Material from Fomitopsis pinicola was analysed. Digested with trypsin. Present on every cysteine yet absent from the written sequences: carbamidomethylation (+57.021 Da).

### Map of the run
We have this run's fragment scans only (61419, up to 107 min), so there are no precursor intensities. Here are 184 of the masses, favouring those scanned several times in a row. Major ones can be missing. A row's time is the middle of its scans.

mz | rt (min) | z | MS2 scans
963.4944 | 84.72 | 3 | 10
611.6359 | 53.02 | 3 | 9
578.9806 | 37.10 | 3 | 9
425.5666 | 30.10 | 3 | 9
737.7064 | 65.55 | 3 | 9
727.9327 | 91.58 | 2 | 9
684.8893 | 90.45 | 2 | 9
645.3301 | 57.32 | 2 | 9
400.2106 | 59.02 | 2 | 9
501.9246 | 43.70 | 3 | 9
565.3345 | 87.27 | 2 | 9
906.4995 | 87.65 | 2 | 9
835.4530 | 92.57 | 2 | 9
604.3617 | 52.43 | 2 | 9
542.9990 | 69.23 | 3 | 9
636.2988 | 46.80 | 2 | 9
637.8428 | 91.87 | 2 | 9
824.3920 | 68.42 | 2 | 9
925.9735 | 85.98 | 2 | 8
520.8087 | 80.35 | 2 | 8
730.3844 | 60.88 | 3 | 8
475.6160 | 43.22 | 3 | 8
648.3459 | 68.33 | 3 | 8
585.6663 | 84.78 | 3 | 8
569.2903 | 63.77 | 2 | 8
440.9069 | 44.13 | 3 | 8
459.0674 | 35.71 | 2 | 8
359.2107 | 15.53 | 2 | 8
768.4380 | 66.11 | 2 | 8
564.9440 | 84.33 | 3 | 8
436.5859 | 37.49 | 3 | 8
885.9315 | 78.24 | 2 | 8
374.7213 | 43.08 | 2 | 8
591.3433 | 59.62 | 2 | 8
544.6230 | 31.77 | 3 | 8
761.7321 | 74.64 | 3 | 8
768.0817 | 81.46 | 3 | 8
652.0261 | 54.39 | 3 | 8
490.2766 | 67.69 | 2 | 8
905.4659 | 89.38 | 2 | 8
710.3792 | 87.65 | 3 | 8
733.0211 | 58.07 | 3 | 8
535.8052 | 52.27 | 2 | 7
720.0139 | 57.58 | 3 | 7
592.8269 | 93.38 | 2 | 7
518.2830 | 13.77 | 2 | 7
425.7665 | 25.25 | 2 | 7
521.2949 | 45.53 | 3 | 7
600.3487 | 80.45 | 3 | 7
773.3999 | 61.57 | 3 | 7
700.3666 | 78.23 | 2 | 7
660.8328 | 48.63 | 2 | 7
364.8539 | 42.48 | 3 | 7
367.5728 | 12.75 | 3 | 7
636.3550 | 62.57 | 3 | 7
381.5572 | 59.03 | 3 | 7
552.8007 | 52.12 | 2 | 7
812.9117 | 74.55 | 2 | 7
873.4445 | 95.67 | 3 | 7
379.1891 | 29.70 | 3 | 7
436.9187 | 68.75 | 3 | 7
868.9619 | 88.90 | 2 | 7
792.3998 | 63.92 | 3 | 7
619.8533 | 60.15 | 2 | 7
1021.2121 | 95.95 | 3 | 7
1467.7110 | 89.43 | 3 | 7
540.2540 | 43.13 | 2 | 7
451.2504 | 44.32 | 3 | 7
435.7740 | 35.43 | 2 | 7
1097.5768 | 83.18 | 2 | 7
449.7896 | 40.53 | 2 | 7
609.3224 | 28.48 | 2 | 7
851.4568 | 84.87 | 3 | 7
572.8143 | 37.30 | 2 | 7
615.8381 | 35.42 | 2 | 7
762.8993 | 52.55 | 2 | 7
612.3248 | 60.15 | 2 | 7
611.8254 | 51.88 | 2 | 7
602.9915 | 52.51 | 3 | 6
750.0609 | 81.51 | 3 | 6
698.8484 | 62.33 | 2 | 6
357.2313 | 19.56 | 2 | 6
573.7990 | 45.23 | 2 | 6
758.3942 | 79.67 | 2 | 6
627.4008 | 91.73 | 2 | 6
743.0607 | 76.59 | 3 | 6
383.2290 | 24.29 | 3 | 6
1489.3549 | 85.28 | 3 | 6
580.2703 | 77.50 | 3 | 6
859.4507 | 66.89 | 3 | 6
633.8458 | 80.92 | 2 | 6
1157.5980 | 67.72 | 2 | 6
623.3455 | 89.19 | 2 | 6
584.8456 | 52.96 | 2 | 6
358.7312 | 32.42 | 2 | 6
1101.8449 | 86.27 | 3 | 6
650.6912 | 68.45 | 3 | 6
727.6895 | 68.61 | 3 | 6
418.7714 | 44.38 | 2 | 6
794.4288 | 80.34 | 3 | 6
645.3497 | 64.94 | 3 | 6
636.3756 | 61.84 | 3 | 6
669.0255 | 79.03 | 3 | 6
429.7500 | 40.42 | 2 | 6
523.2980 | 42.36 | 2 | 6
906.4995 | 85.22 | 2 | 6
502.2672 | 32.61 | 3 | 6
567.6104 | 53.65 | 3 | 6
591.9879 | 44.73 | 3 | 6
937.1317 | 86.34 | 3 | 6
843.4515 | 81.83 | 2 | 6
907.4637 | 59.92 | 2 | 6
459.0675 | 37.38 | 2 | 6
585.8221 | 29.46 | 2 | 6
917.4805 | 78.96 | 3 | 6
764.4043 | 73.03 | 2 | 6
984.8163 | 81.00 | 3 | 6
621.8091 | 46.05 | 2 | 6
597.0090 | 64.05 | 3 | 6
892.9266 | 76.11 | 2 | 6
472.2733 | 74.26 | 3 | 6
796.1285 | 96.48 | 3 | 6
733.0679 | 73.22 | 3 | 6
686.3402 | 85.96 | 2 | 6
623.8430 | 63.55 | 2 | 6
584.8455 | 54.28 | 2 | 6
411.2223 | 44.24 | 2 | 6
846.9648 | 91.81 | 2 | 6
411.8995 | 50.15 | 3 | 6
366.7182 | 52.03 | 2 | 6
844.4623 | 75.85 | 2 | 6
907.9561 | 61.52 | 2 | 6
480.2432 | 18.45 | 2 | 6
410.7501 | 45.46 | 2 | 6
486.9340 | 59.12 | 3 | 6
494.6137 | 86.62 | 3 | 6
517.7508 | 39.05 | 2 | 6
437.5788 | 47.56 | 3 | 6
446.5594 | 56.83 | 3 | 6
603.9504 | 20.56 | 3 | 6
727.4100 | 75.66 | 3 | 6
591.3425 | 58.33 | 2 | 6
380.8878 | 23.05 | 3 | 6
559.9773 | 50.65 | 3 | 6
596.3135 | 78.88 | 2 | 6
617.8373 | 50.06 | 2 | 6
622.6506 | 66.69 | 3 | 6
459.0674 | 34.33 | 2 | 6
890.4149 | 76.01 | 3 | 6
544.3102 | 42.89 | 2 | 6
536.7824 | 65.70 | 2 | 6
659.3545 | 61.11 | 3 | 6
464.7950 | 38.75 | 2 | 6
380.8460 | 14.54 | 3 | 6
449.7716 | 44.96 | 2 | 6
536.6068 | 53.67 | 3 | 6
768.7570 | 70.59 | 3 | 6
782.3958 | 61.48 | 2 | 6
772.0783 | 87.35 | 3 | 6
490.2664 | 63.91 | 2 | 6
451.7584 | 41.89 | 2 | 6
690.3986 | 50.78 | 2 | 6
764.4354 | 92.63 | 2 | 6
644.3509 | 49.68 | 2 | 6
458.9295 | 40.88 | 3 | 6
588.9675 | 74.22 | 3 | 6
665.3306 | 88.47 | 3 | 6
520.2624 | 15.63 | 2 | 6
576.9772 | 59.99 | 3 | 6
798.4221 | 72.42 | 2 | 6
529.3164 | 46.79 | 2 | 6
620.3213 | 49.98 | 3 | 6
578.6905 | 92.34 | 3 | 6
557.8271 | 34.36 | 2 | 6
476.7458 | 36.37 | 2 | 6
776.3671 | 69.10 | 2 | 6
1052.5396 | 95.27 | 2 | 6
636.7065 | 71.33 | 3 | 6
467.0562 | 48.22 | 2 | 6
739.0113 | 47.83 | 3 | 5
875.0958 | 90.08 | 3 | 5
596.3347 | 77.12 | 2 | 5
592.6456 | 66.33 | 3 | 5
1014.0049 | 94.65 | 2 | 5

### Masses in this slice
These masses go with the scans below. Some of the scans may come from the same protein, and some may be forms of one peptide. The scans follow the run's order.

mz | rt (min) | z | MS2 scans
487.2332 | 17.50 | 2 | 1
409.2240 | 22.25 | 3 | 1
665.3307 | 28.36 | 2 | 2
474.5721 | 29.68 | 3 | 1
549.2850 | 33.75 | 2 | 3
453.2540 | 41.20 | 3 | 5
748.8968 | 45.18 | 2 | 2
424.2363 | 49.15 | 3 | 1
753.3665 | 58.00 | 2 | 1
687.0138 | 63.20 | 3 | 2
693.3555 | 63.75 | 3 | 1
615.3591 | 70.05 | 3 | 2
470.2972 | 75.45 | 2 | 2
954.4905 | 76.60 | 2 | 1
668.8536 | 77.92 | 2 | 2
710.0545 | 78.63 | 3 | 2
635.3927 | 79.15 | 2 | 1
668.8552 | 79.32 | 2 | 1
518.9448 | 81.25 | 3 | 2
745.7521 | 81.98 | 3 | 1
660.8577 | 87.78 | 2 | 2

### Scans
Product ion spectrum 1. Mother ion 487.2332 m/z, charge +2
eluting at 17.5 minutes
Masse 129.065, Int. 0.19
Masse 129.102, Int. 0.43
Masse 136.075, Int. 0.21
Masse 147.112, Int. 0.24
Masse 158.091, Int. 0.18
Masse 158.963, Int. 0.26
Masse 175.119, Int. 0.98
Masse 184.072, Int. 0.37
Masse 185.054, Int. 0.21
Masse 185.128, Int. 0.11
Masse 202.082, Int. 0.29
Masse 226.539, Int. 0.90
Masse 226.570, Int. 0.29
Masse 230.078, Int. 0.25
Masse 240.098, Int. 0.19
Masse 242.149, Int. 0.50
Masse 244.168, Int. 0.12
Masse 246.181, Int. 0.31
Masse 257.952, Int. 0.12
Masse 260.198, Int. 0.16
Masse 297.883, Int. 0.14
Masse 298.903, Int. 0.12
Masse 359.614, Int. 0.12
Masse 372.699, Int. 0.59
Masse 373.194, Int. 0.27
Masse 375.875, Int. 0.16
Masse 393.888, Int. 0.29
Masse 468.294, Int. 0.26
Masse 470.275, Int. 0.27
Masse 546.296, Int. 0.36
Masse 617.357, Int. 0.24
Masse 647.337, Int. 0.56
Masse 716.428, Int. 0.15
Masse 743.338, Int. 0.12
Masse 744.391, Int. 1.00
Identified fragments:
158.091,y1-NH3
175.119,y1
202.082,a2
230.078,b2
372.699,y6++
647.337,y5
744.391,y6
Suggested sequence: NDPTEIER
Posterior probability: 95%
Competing matches: n/a
From: Glucose-methanol-choline oxidoreductase N-terminal domain-containing protein (FOMPIDRAFT_1031171, S8E243, Fomitopsis schrenkii)

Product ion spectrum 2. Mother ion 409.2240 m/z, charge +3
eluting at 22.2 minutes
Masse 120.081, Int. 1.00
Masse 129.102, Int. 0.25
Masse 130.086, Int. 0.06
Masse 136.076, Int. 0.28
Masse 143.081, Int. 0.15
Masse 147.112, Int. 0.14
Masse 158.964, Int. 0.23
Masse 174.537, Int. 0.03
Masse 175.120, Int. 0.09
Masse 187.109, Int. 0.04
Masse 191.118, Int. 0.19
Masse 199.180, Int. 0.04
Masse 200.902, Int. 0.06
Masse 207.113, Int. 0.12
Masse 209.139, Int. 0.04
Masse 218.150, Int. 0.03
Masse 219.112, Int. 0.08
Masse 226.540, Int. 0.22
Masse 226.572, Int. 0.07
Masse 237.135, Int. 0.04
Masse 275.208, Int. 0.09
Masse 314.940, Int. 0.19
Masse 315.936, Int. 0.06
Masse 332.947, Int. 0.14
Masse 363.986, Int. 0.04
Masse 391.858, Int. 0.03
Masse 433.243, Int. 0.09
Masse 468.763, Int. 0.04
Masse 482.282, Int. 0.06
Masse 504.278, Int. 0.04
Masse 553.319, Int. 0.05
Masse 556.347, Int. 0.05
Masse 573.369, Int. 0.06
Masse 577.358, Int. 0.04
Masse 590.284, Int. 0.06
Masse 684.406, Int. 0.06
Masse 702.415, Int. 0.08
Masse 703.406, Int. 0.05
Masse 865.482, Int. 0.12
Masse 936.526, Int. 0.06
Identified fragments:
120.081,F immonium
129.102,y1-H2O
130.086,y1-NH3
136.076,Y immonium
143.081,int AA
147.112,y1
191.118,a2
219.112,b2
275.208,y2
433.243,y7++
468.763,y8++
504.278,y9++
556.347,y5-NH3
573.369,y5
684.406,y6-H2O
702.415,y6
865.482,y7
936.526,y8
Suggested sequence: FAAAYEQGIKK
Posterior probability: 99%
Competing matches: n/a
From: Citrate synthase (FOMPIDRAFT_1044595, S8EPS7, Fomitopsis schrenkii)

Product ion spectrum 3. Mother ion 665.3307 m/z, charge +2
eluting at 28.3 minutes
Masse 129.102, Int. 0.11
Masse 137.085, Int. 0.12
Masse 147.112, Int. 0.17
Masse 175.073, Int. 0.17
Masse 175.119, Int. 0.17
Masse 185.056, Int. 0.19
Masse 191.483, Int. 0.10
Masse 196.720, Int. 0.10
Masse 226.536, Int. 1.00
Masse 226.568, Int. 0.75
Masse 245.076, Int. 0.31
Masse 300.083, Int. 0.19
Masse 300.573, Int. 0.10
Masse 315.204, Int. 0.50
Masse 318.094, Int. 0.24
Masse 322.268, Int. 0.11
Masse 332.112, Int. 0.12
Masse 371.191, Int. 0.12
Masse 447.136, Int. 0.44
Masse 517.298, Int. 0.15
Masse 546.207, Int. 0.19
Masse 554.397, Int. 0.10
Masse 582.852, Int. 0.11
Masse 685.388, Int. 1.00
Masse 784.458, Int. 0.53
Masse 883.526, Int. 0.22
Identified fragments: nothing assigned
Suggested sequence: unidentified

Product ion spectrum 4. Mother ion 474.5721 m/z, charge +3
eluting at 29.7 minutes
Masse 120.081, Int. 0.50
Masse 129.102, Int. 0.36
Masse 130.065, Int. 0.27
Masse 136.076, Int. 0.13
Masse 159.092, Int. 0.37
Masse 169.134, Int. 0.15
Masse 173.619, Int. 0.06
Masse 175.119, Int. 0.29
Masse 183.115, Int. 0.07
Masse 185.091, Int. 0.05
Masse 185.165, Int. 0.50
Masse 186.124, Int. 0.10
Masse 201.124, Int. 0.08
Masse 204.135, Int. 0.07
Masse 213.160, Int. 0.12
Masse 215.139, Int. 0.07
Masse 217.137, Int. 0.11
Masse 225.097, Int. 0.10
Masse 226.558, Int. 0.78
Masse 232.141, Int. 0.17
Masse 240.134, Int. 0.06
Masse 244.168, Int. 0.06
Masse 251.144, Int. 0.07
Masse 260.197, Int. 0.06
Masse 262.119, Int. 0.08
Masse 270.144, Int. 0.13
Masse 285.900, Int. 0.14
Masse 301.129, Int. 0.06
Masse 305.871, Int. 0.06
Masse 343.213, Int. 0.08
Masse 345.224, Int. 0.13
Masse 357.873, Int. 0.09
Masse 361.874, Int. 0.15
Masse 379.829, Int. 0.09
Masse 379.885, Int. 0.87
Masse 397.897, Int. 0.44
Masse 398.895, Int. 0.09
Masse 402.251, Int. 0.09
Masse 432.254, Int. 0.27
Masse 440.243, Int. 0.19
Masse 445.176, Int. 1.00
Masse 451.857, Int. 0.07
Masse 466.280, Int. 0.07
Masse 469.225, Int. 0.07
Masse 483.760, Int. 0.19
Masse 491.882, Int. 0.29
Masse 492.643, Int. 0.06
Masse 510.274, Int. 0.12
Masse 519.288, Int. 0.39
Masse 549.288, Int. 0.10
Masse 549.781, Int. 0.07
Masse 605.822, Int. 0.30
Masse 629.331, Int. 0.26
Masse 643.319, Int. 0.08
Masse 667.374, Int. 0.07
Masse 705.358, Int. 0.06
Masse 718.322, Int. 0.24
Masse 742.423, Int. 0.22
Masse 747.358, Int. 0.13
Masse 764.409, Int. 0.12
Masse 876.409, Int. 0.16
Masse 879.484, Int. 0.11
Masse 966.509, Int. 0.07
Identified fragments:
120.081,F immonium
175.119,y1
232.141,y2
262.119,b2
402.251,y4
747.358,y7
876.409,y8
Suggested sequence: FNVGKESEELGGR
Posterior probability: 90%
Competing matches: n/a
From: Glucose-methanol-choline oxidoreductase N-terminal domain-containing protein (FOMPIDRAFT_1031171, S8E243, Fomitopsis schrenkii)

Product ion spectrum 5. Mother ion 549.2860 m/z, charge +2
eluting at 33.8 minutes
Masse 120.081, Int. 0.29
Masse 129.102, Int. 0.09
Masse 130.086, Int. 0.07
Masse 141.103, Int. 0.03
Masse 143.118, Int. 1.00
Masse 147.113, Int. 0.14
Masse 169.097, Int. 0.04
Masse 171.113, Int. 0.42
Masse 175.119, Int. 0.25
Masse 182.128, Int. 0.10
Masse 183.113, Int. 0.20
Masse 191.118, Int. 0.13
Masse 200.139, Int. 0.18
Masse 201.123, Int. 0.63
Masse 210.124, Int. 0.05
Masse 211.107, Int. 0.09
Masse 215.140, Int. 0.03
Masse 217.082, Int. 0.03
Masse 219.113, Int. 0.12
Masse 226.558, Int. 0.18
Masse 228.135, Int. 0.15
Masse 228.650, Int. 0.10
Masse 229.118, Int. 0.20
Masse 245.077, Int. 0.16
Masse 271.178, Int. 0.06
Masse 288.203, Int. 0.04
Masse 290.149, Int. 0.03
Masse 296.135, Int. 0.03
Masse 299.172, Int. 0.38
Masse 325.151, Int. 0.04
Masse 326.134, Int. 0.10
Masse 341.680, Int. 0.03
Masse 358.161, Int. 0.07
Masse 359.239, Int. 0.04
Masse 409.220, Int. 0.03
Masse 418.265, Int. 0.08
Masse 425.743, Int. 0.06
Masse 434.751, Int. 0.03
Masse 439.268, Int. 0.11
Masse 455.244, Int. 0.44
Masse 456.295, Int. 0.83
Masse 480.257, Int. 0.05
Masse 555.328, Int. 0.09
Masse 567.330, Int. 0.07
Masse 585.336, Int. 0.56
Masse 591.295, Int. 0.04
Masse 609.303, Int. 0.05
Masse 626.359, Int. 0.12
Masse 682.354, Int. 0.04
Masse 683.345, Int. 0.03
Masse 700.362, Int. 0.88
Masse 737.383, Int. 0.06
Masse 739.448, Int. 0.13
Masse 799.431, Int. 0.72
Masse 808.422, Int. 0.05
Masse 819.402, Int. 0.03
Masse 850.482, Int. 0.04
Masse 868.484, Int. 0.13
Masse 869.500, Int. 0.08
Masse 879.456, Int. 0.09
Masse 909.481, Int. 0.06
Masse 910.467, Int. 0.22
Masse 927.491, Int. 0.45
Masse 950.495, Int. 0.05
Against scan 2, this peptide measures about 128.09 Da lighter. The peaks in common include scan 2's b2 and y1. Moved by the same mass: scan 2's y7 to 737.383 (y6 here), y8 to 808.422 (y7 here).
Identified fragments:
120.081,F immonium
129.102,y1-H2O
130.086,y1-NH3
147.113,y1
191.118,a2
219.113,b2
290.149,b3
737.383,y6
808.422,y7
879.456,y8
950.495,y9
Suggested sequence: FAAAYEQGIK
Posterior probability: 90%
Competing matches: n/a
From: Citrate synthase (FOMPIDRAFT_1044595, S8EPS7, Fomitopsis schrenkii)
Likely co-fragmented peptide: AVQVDEPALR/2 at m/z 549.30, with b2 171.113, y1 175.119, y2 288.203, b3 299.172, y3 359.239, y4 456.295, y5 585.336, y6 700.362, y7 799.431, y8 927.491

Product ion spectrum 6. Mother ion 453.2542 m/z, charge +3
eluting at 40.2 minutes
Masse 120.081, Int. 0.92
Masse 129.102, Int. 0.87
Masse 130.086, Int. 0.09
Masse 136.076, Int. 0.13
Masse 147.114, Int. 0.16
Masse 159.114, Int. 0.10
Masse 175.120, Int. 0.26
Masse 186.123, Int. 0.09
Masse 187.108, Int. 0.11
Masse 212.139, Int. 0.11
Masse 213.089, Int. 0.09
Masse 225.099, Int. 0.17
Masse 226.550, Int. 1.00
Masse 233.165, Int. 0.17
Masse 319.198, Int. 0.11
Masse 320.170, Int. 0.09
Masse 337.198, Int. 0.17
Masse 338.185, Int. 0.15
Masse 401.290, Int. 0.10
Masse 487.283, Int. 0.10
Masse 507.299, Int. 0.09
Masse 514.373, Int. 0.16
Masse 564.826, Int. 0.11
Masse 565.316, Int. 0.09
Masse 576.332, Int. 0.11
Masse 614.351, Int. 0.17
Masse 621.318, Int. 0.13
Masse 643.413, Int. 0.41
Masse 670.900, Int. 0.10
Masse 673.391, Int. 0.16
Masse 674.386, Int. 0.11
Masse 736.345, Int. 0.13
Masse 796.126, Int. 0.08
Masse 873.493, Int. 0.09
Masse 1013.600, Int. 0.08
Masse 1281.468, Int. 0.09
Identified fragments:
120.081,F immonium
129.102,y1-H2O
130.086,y1-NH3
147.114,y1
233.165,a2
319.198,y3
320.170,int LSH-H2O
337.198,y7++
338.185,int LSH
576.332,y6
673.391,y7
873.493,y9
Suggested sequence: FLSHLSPGSITAK
Posterior probability: 90%
Competing matches: n/a
From: Glucose-methanol-choline oxidoreductase N-terminal domain-containing protein (FOMPIDRAFT_1031171, S8E243, Fomitopsis schrenkii)

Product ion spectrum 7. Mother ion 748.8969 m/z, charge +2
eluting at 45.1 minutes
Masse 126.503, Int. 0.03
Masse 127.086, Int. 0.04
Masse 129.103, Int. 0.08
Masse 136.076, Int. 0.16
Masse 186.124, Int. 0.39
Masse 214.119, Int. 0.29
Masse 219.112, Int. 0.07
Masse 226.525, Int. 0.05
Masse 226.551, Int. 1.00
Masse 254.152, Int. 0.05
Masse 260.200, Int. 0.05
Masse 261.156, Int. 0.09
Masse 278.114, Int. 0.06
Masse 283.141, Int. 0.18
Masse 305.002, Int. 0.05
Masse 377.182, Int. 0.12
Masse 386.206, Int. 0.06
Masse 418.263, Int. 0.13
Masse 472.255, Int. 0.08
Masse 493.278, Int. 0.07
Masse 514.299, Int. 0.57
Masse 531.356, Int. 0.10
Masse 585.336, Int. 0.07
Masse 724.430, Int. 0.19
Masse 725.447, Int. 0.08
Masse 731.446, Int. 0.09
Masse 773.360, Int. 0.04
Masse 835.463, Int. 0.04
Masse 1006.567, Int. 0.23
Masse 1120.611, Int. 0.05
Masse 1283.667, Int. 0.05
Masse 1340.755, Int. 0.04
Identified fragments:
129.103,y1-H2O
136.076,Y immonium
186.124,a2
214.119,b2
254.152,int PGV
261.156,y2
278.114,int YN
283.141,int PGQ
377.182,b3
493.278,int PGQPI
514.299,y5
724.430,y7
773.360,b7
835.463,y8-NH3
1006.567,y10
1120.611,y11
1283.667,y12
Suggested sequence: NVYNPGQPIPGVNK
Posterior probability: 90%
Competing matches: n/a
From: Citrate synthase (FOMPIDRAFT_1044595, S8EPS7, Fomitopsis schrenkii)

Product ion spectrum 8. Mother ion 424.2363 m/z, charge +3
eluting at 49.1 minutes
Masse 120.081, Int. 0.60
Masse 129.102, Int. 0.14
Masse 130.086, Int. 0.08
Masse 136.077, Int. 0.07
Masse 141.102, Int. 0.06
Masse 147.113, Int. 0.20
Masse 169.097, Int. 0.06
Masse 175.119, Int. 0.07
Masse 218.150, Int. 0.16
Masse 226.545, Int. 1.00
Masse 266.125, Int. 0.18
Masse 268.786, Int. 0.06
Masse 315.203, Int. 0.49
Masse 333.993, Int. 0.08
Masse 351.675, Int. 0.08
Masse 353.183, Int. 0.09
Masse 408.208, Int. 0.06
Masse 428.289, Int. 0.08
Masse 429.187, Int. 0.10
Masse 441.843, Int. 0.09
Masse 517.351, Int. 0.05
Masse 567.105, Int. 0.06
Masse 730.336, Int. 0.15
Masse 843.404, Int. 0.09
Identified fragments:
120.081,F immonium
129.102,y1-H2O
130.086,y1-NH3
136.077,Y immonium
141.102,int PA-CO
147.113,y1
169.097,int PA
218.150,y2
266.125,b3
315.203,y3
428.289,y4
429.187,b4
730.336,b7
843.404,b8
Suggested sequence: GAHYPGFLIPAK
Posterior probability: 99%
Competing matches: n/a
From: Amidohydrolase-related domain-containing protein (FOMPIDRAFT_88546, S8FDT7, Fomitopsis schrenkii)

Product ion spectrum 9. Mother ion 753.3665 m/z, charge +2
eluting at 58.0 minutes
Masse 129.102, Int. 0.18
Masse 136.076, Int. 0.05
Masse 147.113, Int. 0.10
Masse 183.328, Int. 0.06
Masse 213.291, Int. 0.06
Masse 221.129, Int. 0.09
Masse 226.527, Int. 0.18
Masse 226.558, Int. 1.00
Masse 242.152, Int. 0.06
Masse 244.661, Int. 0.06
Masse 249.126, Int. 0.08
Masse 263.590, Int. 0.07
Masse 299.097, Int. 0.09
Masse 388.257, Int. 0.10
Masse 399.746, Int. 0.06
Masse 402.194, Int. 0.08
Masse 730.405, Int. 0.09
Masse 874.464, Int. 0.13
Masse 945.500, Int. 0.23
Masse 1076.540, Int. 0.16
Identified fragments:
129.102,y1-H2O
147.113,y1
242.152,int AGI
299.097,b4-H2O
388.257,y4
874.464,y9
945.500,y10
1076.540,y11
Suggested sequence: DGSGLMASNGIDAGIK
Posterior probability: 90%
Competing matches: n/a
From: Glucose-methanol-choline oxidoreductase N-terminal domain-containing protein (FOMPIDRAFT_1031171, S8E243, Fomitopsis schrenkii)

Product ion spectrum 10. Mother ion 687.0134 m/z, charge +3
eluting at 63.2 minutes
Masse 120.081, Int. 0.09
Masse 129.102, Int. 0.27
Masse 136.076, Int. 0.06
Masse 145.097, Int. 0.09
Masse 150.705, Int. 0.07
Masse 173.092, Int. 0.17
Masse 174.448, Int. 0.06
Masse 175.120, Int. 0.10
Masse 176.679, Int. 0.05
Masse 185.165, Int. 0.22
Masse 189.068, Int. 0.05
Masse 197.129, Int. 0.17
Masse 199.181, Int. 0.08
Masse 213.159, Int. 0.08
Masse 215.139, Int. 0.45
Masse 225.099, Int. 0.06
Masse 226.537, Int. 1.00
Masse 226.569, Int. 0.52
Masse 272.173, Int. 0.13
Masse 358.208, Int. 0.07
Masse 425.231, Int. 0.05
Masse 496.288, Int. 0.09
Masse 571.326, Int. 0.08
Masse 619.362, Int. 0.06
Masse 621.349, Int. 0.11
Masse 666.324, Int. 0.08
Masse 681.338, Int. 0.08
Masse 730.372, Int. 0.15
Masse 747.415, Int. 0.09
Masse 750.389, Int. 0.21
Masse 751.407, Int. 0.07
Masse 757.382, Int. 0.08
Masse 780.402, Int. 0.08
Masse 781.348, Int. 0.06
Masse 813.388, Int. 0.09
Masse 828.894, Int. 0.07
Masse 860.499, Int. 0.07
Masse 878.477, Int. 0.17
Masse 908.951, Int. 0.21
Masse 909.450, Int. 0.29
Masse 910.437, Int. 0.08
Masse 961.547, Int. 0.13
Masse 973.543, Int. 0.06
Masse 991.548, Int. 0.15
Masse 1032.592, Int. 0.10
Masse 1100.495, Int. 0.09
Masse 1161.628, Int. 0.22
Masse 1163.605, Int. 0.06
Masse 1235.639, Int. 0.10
Identified fragments:
120.081,F immonium
175.120,y1
215.139,a2
496.288,y7++
621.349,y4
681.338,prec-NH3+++
730.372,y11++
750.389,y5
878.477,y6
908.951,y15++
909.450,y15++ isotope
1235.639,y9
Suggested sequence: EIGSNVSHEDIKEFLWR
Posterior probability: 99%
Competing matches: n/a
From: Citrate synthase (FOMPIDRAFT_1044595, S8EPS7, Fomitopsis schrenkii)
Likely co-fragmented peptide: IVEATLQYAIPR/2 at m/z 687.39, with b2 213.159, y2 272.173, y6 747.415, y7 860.499, y8 961.547, y10 1161.628

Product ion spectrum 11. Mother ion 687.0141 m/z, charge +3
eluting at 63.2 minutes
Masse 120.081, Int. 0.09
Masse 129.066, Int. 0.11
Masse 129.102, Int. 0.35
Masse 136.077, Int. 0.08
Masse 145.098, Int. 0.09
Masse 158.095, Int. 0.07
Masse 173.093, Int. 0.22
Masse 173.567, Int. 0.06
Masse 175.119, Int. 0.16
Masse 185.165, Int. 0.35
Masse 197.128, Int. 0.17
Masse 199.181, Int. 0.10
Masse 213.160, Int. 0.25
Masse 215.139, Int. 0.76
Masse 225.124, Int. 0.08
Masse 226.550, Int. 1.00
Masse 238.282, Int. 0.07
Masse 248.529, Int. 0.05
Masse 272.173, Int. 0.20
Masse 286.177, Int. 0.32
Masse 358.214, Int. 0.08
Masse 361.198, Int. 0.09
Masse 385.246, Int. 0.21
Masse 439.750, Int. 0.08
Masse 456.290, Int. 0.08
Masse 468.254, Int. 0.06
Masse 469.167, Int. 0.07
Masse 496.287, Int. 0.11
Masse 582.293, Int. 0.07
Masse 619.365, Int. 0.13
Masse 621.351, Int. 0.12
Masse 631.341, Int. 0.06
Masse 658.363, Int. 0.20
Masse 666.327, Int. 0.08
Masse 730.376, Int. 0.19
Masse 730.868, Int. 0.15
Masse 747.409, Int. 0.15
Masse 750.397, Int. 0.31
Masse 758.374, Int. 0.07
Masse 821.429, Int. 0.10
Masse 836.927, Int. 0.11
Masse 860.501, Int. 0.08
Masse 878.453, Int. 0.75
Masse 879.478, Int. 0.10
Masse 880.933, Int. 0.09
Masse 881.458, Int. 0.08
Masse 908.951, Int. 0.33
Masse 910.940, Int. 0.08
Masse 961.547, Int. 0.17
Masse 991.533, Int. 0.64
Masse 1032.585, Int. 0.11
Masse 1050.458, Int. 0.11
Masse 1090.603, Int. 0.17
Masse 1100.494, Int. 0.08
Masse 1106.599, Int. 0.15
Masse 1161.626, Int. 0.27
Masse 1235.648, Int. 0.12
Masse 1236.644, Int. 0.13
Same precursor as scan 10 and at about the same time. The peaks in common include that scan's y1, y4, y5, y7++, y9, y11++ and y15++.
Identified fragments:
120.081,F immonium
158.095,y1-NH3
175.119,y1
215.139,a2
225.124,b2-H2O
361.198,y2
439.750,y6++
469.167,int SHED
496.287,y7++
582.293,b6-H2O
621.351,y4
730.376,y11++
750.397,y5
836.927,y13++
908.951,y15++
1050.458,b10-H2O
1106.599,y8
1235.648,y9
1236.644,y9 isotope
Suggested sequence: EIGSNVSHEDIKEFLWR
Posterior probability: 99%
Competing matches: n/a
From: Citrate synthase (FOMPIDRAFT_1044595, S8EPS7, Fomitopsis schrenkii)
Likely co-fragmented peptide: IVEATLQYAIPR/2 at m/z 687.39, with b2 213.160, y2 272.173, y4 456.290, y7 860.501, y8 961.547, y9 1032.585, y10 1161.626

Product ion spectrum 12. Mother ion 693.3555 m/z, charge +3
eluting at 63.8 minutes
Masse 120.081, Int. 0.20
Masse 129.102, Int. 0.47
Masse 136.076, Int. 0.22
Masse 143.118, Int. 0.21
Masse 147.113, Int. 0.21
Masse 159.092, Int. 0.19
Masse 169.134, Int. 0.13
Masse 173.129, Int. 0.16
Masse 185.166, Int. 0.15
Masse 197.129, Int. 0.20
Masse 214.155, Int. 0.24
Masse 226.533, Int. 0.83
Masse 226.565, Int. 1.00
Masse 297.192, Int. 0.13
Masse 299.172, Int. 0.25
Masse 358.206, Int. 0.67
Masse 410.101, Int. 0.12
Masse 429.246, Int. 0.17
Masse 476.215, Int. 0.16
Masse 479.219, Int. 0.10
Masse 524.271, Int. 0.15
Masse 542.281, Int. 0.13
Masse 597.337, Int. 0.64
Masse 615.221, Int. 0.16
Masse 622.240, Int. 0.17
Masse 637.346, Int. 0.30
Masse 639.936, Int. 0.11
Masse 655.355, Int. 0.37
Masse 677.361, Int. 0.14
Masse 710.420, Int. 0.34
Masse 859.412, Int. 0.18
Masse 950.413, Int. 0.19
Identified fragments:
120.081,F immonium
129.102,y1-H2O
147.113,y1
299.172,y7++
358.206,y4
429.246,y5
597.337,y7
615.221,int PDCQN
637.346,b6-H2O
655.355,b6
710.420,y8
Suggested sequence: FHGLSIPDCQNVLPAAPGGK
Posterior probability: 90%
Competing matches: n/a
From: Citrate synthase (FOMPIDRAFT_1044595, S8EPS7, Fomitopsis schrenkii)

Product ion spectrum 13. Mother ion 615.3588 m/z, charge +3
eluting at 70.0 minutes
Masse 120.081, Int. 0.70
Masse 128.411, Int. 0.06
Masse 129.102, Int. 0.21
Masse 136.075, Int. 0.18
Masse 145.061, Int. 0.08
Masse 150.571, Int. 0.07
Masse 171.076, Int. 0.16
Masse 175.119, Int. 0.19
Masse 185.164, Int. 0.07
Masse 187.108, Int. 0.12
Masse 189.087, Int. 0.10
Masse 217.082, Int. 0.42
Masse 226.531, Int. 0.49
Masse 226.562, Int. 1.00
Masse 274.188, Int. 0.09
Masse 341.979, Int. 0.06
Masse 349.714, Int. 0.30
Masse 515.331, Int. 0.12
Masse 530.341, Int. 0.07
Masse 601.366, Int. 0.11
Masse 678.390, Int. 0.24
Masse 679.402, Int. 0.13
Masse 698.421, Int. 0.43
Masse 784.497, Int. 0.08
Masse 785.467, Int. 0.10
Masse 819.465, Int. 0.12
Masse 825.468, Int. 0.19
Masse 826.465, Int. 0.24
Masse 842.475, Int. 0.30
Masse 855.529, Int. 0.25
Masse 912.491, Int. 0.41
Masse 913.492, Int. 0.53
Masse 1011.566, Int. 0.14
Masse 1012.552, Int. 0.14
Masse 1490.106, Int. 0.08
Identified fragments:
120.081,F immonium
175.119,y1
349.714,y6++
601.366,y5
698.421,y6
784.497,b8
785.467,y7
826.465,b17-H2O++
842.475,y8
855.529,b9
Suggested sequence: KLVLVSSGAFGSPAILER
Posterior probability: 90%
Competing matches: n/a
From: Glucose-methanol-choline oxidoreductase N-terminal domain-containing protein (FOMPIDRAFT_1031171, S8E243, Fomitopsis schrenkii)
Likely co-fragmented peptide: TDVSFYQLVR/2 at m/z 614.32, with b2 217.082, y2 274.188, y4 515.331, y5 678.390, y6 825.468, y7 912.491, y8 1011.566

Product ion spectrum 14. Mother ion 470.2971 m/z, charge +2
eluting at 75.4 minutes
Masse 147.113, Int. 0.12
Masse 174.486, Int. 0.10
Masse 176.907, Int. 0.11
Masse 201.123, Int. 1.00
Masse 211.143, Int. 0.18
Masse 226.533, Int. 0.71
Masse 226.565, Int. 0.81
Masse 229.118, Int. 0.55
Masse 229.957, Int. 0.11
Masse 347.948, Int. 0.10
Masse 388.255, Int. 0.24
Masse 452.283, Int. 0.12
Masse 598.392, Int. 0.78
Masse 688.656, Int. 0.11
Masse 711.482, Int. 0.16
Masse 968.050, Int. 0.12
Identified fragments:
147.113,y1
201.123,a2
211.143,int IP
229.118,b2
388.255,y3
598.392,y5
711.482,y6
Suggested sequence: DLIPLLQK
Posterior probability: 85%
Competing matches: n/a
From: Glucose-methanol-choline oxidoreductase N-terminal domain-containing protein (FOMPIDRAFT_1031171, S8E243, Fomitopsis schrenkii)

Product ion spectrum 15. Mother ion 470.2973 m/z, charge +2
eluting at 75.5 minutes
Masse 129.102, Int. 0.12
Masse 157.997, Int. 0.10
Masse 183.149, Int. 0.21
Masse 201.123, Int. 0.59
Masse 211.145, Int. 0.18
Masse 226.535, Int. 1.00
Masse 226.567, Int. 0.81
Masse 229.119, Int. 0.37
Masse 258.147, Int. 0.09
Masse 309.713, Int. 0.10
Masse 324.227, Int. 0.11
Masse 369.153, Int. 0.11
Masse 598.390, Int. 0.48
Identified fragments:
129.102,y1-H2O
201.123,a2
229.119,b2
258.147,y2-NH3
324.227,int LIP
598.390,y5
Suggested sequence: DLIPLLQK
Posterior probability: 75%
Competing matches: n/a
From: Glucose-methanol-choline oxidoreductase N-terminal domain-containing protein (FOMPIDRAFT_1031171, S8E243, Fomitopsis schrenkii), if the peptide is right

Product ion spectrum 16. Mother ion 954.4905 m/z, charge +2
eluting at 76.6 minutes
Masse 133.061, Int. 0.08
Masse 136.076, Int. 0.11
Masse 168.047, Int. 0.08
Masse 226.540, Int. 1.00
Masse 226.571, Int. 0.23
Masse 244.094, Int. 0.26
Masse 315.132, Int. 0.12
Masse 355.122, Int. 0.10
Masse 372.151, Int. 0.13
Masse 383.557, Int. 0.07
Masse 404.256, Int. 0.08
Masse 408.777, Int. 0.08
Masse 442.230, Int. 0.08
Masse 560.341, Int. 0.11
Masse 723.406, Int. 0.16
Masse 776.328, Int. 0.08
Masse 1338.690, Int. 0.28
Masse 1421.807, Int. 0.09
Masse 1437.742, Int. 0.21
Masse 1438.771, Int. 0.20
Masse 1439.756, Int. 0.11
Identified fragments:
136.076,Y immonium
244.094,b2
315.132,b3
355.122,b4-NH3
372.151,b4
404.256,y4
560.341,y6
723.406,y7
1338.690,y13
1437.742,y14
Suggested sequence: DQAGVVDSSLNVYGVSGLK
Posterior probability: 90%
Competing matches: n/a
From: Glucose-methanol-choline oxidoreductase N-terminal domain-containing protein (FOMPIDRAFT_1031171, S8E243, Fomitopsis schrenkii)

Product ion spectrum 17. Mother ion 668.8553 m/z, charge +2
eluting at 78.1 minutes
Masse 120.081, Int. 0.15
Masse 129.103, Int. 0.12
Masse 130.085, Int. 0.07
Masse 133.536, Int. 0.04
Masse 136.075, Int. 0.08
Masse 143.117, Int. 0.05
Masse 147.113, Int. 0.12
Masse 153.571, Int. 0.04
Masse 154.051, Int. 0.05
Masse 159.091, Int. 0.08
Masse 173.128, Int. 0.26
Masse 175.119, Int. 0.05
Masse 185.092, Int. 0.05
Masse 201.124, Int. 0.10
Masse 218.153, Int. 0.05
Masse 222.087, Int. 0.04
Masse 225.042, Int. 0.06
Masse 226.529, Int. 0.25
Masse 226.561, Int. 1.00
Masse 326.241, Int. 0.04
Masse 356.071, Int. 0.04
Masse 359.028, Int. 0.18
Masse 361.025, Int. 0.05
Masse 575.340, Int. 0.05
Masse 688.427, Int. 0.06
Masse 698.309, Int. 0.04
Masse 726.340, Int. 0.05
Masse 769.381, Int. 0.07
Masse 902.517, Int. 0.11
Identified fragments:
129.103,y1-H2O
130.085,y1-NH3
147.113,y1
173.128,a2
201.124,b2
575.340,y5
688.427,y6
902.517,y8
Suggested sequence: SLSM[+15.9949]DVIDTLVK
Posterior probability: 90%
Competing matches: n/a
From: Citrate synthase (FOMPIDRAFT_1044595, S8EPS7, Fomitopsis schrenkii)

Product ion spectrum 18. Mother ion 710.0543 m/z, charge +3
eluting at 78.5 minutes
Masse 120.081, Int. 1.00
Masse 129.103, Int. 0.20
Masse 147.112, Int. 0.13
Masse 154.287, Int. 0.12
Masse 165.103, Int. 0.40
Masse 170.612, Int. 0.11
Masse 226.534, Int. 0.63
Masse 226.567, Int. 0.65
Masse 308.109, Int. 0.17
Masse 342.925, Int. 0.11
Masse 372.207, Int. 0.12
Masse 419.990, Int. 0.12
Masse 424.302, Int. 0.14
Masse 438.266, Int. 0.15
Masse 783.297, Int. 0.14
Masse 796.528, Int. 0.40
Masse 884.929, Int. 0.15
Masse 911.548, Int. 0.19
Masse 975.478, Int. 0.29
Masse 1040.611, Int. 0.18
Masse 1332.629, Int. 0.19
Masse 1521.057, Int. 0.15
Identified fragments:
120.081,F immonium
129.103,y1-H2O
147.112,y1
308.109,b2
796.528,y7
911.548,y8
975.478,b8
1040.611,y9
1332.629,b11
Suggested sequence: FCETRPALLEDPVIQLVK
Posterior probability: 90%
Competing matches: n/a
From: Citrate synthase (FOMPIDRAFT_1044595, S8EPS7, Fomitopsis schrenkii)

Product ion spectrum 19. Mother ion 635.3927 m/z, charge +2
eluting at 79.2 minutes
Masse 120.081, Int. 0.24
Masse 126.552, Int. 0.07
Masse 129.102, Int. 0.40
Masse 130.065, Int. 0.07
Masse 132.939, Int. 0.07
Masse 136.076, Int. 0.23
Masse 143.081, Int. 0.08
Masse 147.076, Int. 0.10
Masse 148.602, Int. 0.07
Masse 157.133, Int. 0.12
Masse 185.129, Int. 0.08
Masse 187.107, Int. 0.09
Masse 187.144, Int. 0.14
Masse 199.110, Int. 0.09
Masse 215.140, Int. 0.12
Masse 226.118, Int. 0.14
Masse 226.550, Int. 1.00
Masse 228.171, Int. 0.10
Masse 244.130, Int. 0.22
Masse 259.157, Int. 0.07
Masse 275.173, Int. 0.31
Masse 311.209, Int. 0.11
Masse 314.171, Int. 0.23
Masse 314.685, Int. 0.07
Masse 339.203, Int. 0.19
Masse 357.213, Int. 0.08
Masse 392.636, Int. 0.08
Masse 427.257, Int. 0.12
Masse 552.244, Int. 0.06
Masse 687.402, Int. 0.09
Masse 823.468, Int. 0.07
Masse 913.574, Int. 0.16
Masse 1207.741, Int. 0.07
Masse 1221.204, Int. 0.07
Identified fragments:
143.081,b2
147.076,y1
226.118,b3-H2O
244.130,b3
275.173,y2
314.171,int LAE
339.203,b4-H2O
357.213,b4
427.257,int ILAE
687.402,y6
913.574,y8
Suggested sequence: AATIILAELVKQ
Posterior probability: 99%
Competing matches: n/a
From: Glucose-methanol-choline oxidoreductase N-terminal domain-containing protein (FOMPIDRAFT_1031171, S8E243, Fomitopsis schrenkii)

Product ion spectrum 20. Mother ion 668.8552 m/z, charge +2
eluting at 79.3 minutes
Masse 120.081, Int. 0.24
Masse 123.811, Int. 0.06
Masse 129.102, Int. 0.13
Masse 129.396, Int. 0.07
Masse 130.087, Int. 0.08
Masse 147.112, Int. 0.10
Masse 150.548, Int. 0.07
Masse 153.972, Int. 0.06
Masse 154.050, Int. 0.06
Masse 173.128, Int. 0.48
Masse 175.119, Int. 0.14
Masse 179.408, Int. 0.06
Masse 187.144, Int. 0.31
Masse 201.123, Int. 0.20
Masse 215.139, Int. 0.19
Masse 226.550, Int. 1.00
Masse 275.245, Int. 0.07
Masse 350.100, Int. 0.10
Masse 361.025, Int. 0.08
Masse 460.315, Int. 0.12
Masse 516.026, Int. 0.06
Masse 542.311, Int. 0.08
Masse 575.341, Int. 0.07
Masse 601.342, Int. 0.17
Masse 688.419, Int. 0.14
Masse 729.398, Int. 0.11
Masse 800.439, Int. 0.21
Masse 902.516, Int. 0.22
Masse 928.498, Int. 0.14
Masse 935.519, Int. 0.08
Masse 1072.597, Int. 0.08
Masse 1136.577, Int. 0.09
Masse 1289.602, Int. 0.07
Same precursor as scan 17. The peaks in common include that scan's b2, y1, y5, y6 and y8.
Identified fragments:
129.102,y1-H2O
130.087,y1-NH3
147.112,y1
173.128,a2
201.123,b2
350.100,int SM[+15.9949]D
460.315,y4
575.341,y5
688.419,y6
902.516,y8
1136.577,y10
Suggested sequence: SLSM[+15.9949]DVIDTLVK
Posterior probability: 99%
Competing matches: n/a
From: Citrate synthase (FOMPIDRAFT_1044595, S8EPS7, Fomitopsis schrenkii)
Likely co-fragmented peptide: TIVFLGFGNQGAAQAQNLR/3 at m/z 669.03, with y1 175.119, b2 215.139, y5 601.342, y6 729.398, y7 800.439, y9 928.498

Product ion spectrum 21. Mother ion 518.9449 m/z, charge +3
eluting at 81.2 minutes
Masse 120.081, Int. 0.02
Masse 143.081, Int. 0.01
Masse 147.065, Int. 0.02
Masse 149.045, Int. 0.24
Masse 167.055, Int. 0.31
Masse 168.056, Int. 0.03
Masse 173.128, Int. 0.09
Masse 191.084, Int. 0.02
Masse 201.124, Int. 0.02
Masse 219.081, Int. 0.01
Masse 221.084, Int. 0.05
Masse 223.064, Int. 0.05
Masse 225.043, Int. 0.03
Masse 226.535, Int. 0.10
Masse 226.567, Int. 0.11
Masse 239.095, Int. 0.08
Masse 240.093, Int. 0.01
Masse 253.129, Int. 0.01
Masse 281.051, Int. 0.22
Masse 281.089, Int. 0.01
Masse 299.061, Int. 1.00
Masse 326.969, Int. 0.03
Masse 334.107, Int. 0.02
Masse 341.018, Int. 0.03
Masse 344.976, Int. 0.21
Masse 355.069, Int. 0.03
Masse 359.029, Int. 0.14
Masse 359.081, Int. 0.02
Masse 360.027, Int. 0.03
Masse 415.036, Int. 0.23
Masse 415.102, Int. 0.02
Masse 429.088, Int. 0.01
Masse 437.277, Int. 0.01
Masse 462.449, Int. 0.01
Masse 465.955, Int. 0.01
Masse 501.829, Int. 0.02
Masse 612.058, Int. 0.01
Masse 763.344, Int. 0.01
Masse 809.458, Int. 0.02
Identified fragments:
173.128,a2
201.124,b2
253.129,y2
809.458,y7
Suggested sequence: SLSMDVIDTLVKHP
Posterior probability: 60%
Competing matches: n/a
From: Citrate synthase (FOMPIDRAFT_1044595, S8EPS7, Fomitopsis schrenkii), if the peptide is right

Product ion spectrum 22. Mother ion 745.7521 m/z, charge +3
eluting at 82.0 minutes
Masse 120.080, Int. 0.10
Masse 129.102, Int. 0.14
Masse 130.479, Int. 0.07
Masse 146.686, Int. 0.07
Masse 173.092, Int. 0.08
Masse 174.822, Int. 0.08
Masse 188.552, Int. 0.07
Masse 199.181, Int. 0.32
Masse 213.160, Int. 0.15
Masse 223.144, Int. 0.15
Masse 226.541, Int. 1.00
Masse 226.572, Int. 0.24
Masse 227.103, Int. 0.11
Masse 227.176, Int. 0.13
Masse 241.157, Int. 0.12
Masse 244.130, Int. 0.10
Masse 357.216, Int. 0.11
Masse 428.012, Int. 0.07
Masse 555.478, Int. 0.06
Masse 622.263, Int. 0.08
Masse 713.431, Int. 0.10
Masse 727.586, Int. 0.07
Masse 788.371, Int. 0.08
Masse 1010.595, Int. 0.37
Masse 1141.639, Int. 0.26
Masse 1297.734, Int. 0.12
Identified fragments:
199.181,a2
227.176,b2
244.130,int TAA
357.216,y6++
713.431,y6
1010.595,y9
1141.639,y10
1297.734,y12
Suggested sequence: IITAAPEIEGVMPSIPELAKR
Posterior probability: 90%
Competing matches: n/a
From: Amidohydrolase-related domain-containing protein (FOMPIDRAFT_88546, S8FDT7, Fomitopsis schrenkii)

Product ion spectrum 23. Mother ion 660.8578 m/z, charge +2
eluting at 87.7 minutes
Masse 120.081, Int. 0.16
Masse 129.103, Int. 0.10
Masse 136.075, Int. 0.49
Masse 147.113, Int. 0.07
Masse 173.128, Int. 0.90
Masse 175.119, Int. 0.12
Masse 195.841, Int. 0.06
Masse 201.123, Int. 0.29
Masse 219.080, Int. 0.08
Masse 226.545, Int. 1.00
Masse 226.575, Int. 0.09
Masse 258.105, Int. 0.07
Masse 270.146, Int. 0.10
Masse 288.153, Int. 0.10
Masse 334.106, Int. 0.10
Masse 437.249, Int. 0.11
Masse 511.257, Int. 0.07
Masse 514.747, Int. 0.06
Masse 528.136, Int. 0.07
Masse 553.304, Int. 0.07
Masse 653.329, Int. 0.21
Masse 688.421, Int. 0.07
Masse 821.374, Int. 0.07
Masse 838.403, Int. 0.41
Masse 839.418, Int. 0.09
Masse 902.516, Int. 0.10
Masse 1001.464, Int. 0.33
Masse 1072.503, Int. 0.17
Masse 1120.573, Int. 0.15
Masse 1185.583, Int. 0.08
Against scan 20, the neutral mass is about 15.99 Da lighter. The peaks in common include scan 20's b2, y1, y6 and y8. Moved by the same mass: that scan's y10 to 1120.573.
Identified fragments:
129.103,y1-H2O
147.113,y1
173.128,a2
201.123,b2
270.146,b3-H2O
288.153,b3
334.106,int SMD
688.421,y6
902.516,y8
1120.573,y10
Suggested sequence: SLSMDVIDTLVK
Posterior probability: 90%
Competing matches: n/a
From: Citrate synthase (FOMPIDRAFT_1044595, S8EPS7, Fomitopsis schrenkii)
Likely co-fragmented peptide: SIEQALGVLAYGQSEYVR/3 at m/z 661.68, with y1 175.119, y3 437.249, y7 838.403, y8 1001.464, y9 1072.503, y10 1185.583

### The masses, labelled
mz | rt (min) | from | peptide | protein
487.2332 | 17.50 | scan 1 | NDPTEIER | Glucose-methanol-choline oxidoreductase N-terminal domain-containing protein (S8E243)
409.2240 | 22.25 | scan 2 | FAAAYEQGIKK | Citrate synthase (S8EPS7)
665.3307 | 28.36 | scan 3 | unknown | -
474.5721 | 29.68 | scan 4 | FNVGKESEELGGR | Glucose-methanol-choline oxidoreductase N-terminal domain-containing protein (S8E243)
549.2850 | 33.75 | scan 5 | FAAAYEQGIK | Citrate synthase (S8EPS7)
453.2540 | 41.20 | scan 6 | FLSHLSPGSITAK | Glucose-methanol-choline oxidoreductase N-terminal domain-containing protein (S8E243)
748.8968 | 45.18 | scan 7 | NVYNPGQPIPGVNK | Citrate synthase (S8EPS7)
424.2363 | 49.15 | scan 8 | GAHYPGFLIPAK | Amidohydrolase-related domain-containing protein (S8FDT7)
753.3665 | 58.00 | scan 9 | DGSGLMASNGIDAGIK | Glucose-methanol-choline oxidoreductase N-terminal domain-containing protein (S8E243)
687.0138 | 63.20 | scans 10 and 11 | EIGSNVSHEDIKEFLWR | Citrate synthase (S8EPS7)
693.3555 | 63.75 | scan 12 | FHGLSIPDCQNVLPAAPGGK | Citrate synthase (S8EPS7)
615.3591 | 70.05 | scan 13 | KLVLVSSGAFGSPAILER | Glucose-methanol-choline oxidoreductase N-terminal domain-containing protein (S8E243)
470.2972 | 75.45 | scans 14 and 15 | DLIPLLQK | Glucose-methanol-choline oxidoreductase N-terminal domain-containing protein (S8E243)
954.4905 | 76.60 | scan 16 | DQAGVVDSSLNVYGVSGLK | Glucose-methanol-choline oxidoreductase N-terminal domain-containing protein (S8E243)
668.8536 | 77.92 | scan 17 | SLSM[+15.9949]DVIDTLVK | Citrate synthase (S8EPS7)
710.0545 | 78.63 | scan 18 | FCETRPALLEDPVIQLVK | Citrate synthase (S8EPS7)
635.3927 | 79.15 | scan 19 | AATIILAELVKQ | Glucose-methanol-choline oxidoreductase N-terminal domain-containing protein (S8E243)
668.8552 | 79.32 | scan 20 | SLSM[+15.9949]DVIDTLVK | Citrate synthase (S8EPS7)
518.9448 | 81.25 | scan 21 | SLSMDVIDTLVKHP (uncertain) | Citrate synthase (S8EPS7), if the peptide is right
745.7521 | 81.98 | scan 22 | IITAAPEIEGVMPSIPELAKR | Amidohydrolase-related domain-containing protein (S8FDT7)
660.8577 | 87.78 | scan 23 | SLSMDVIDTLVK | Citrate synthase (S8EPS7)

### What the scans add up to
- Scans 1, 4, 6, 9, 13, 14, 16 and 19: 8 peptides of Glucose-methanol-choline oxidoreductase N-terminal domain-containing protein (FOMPIDRAFT_1031171, S8E243, Fomitopsis schrenkii). These scans cover residues 57-82, 127-134, 262-279, 331-338, 346-361, 541-559 and 585-596 of its 596 residues. Scan 15 may belong here too.
- Scans 2, 5, 7, 10, 11, 12, 17, 18, 20 and 23: 7 peptides of Citrate synthase (FOMPIDRAFT_1044595, S8EPS7, Fomitopsis schrenkii). These scans cover residues 88-107, 176-186, 214-227, 314-330, 371-388 and 461-472 of its 474 residues. Scan 21 may belong here too.
- Scans 8 and 22: 2 peptides of Amidohydrolase-related domain-containing protein (FOMPIDRAFT_88546, S8FDT7, Fomitopsis schrenkii). These scans cover residues 153-164 and 197-217 of its 500 residues.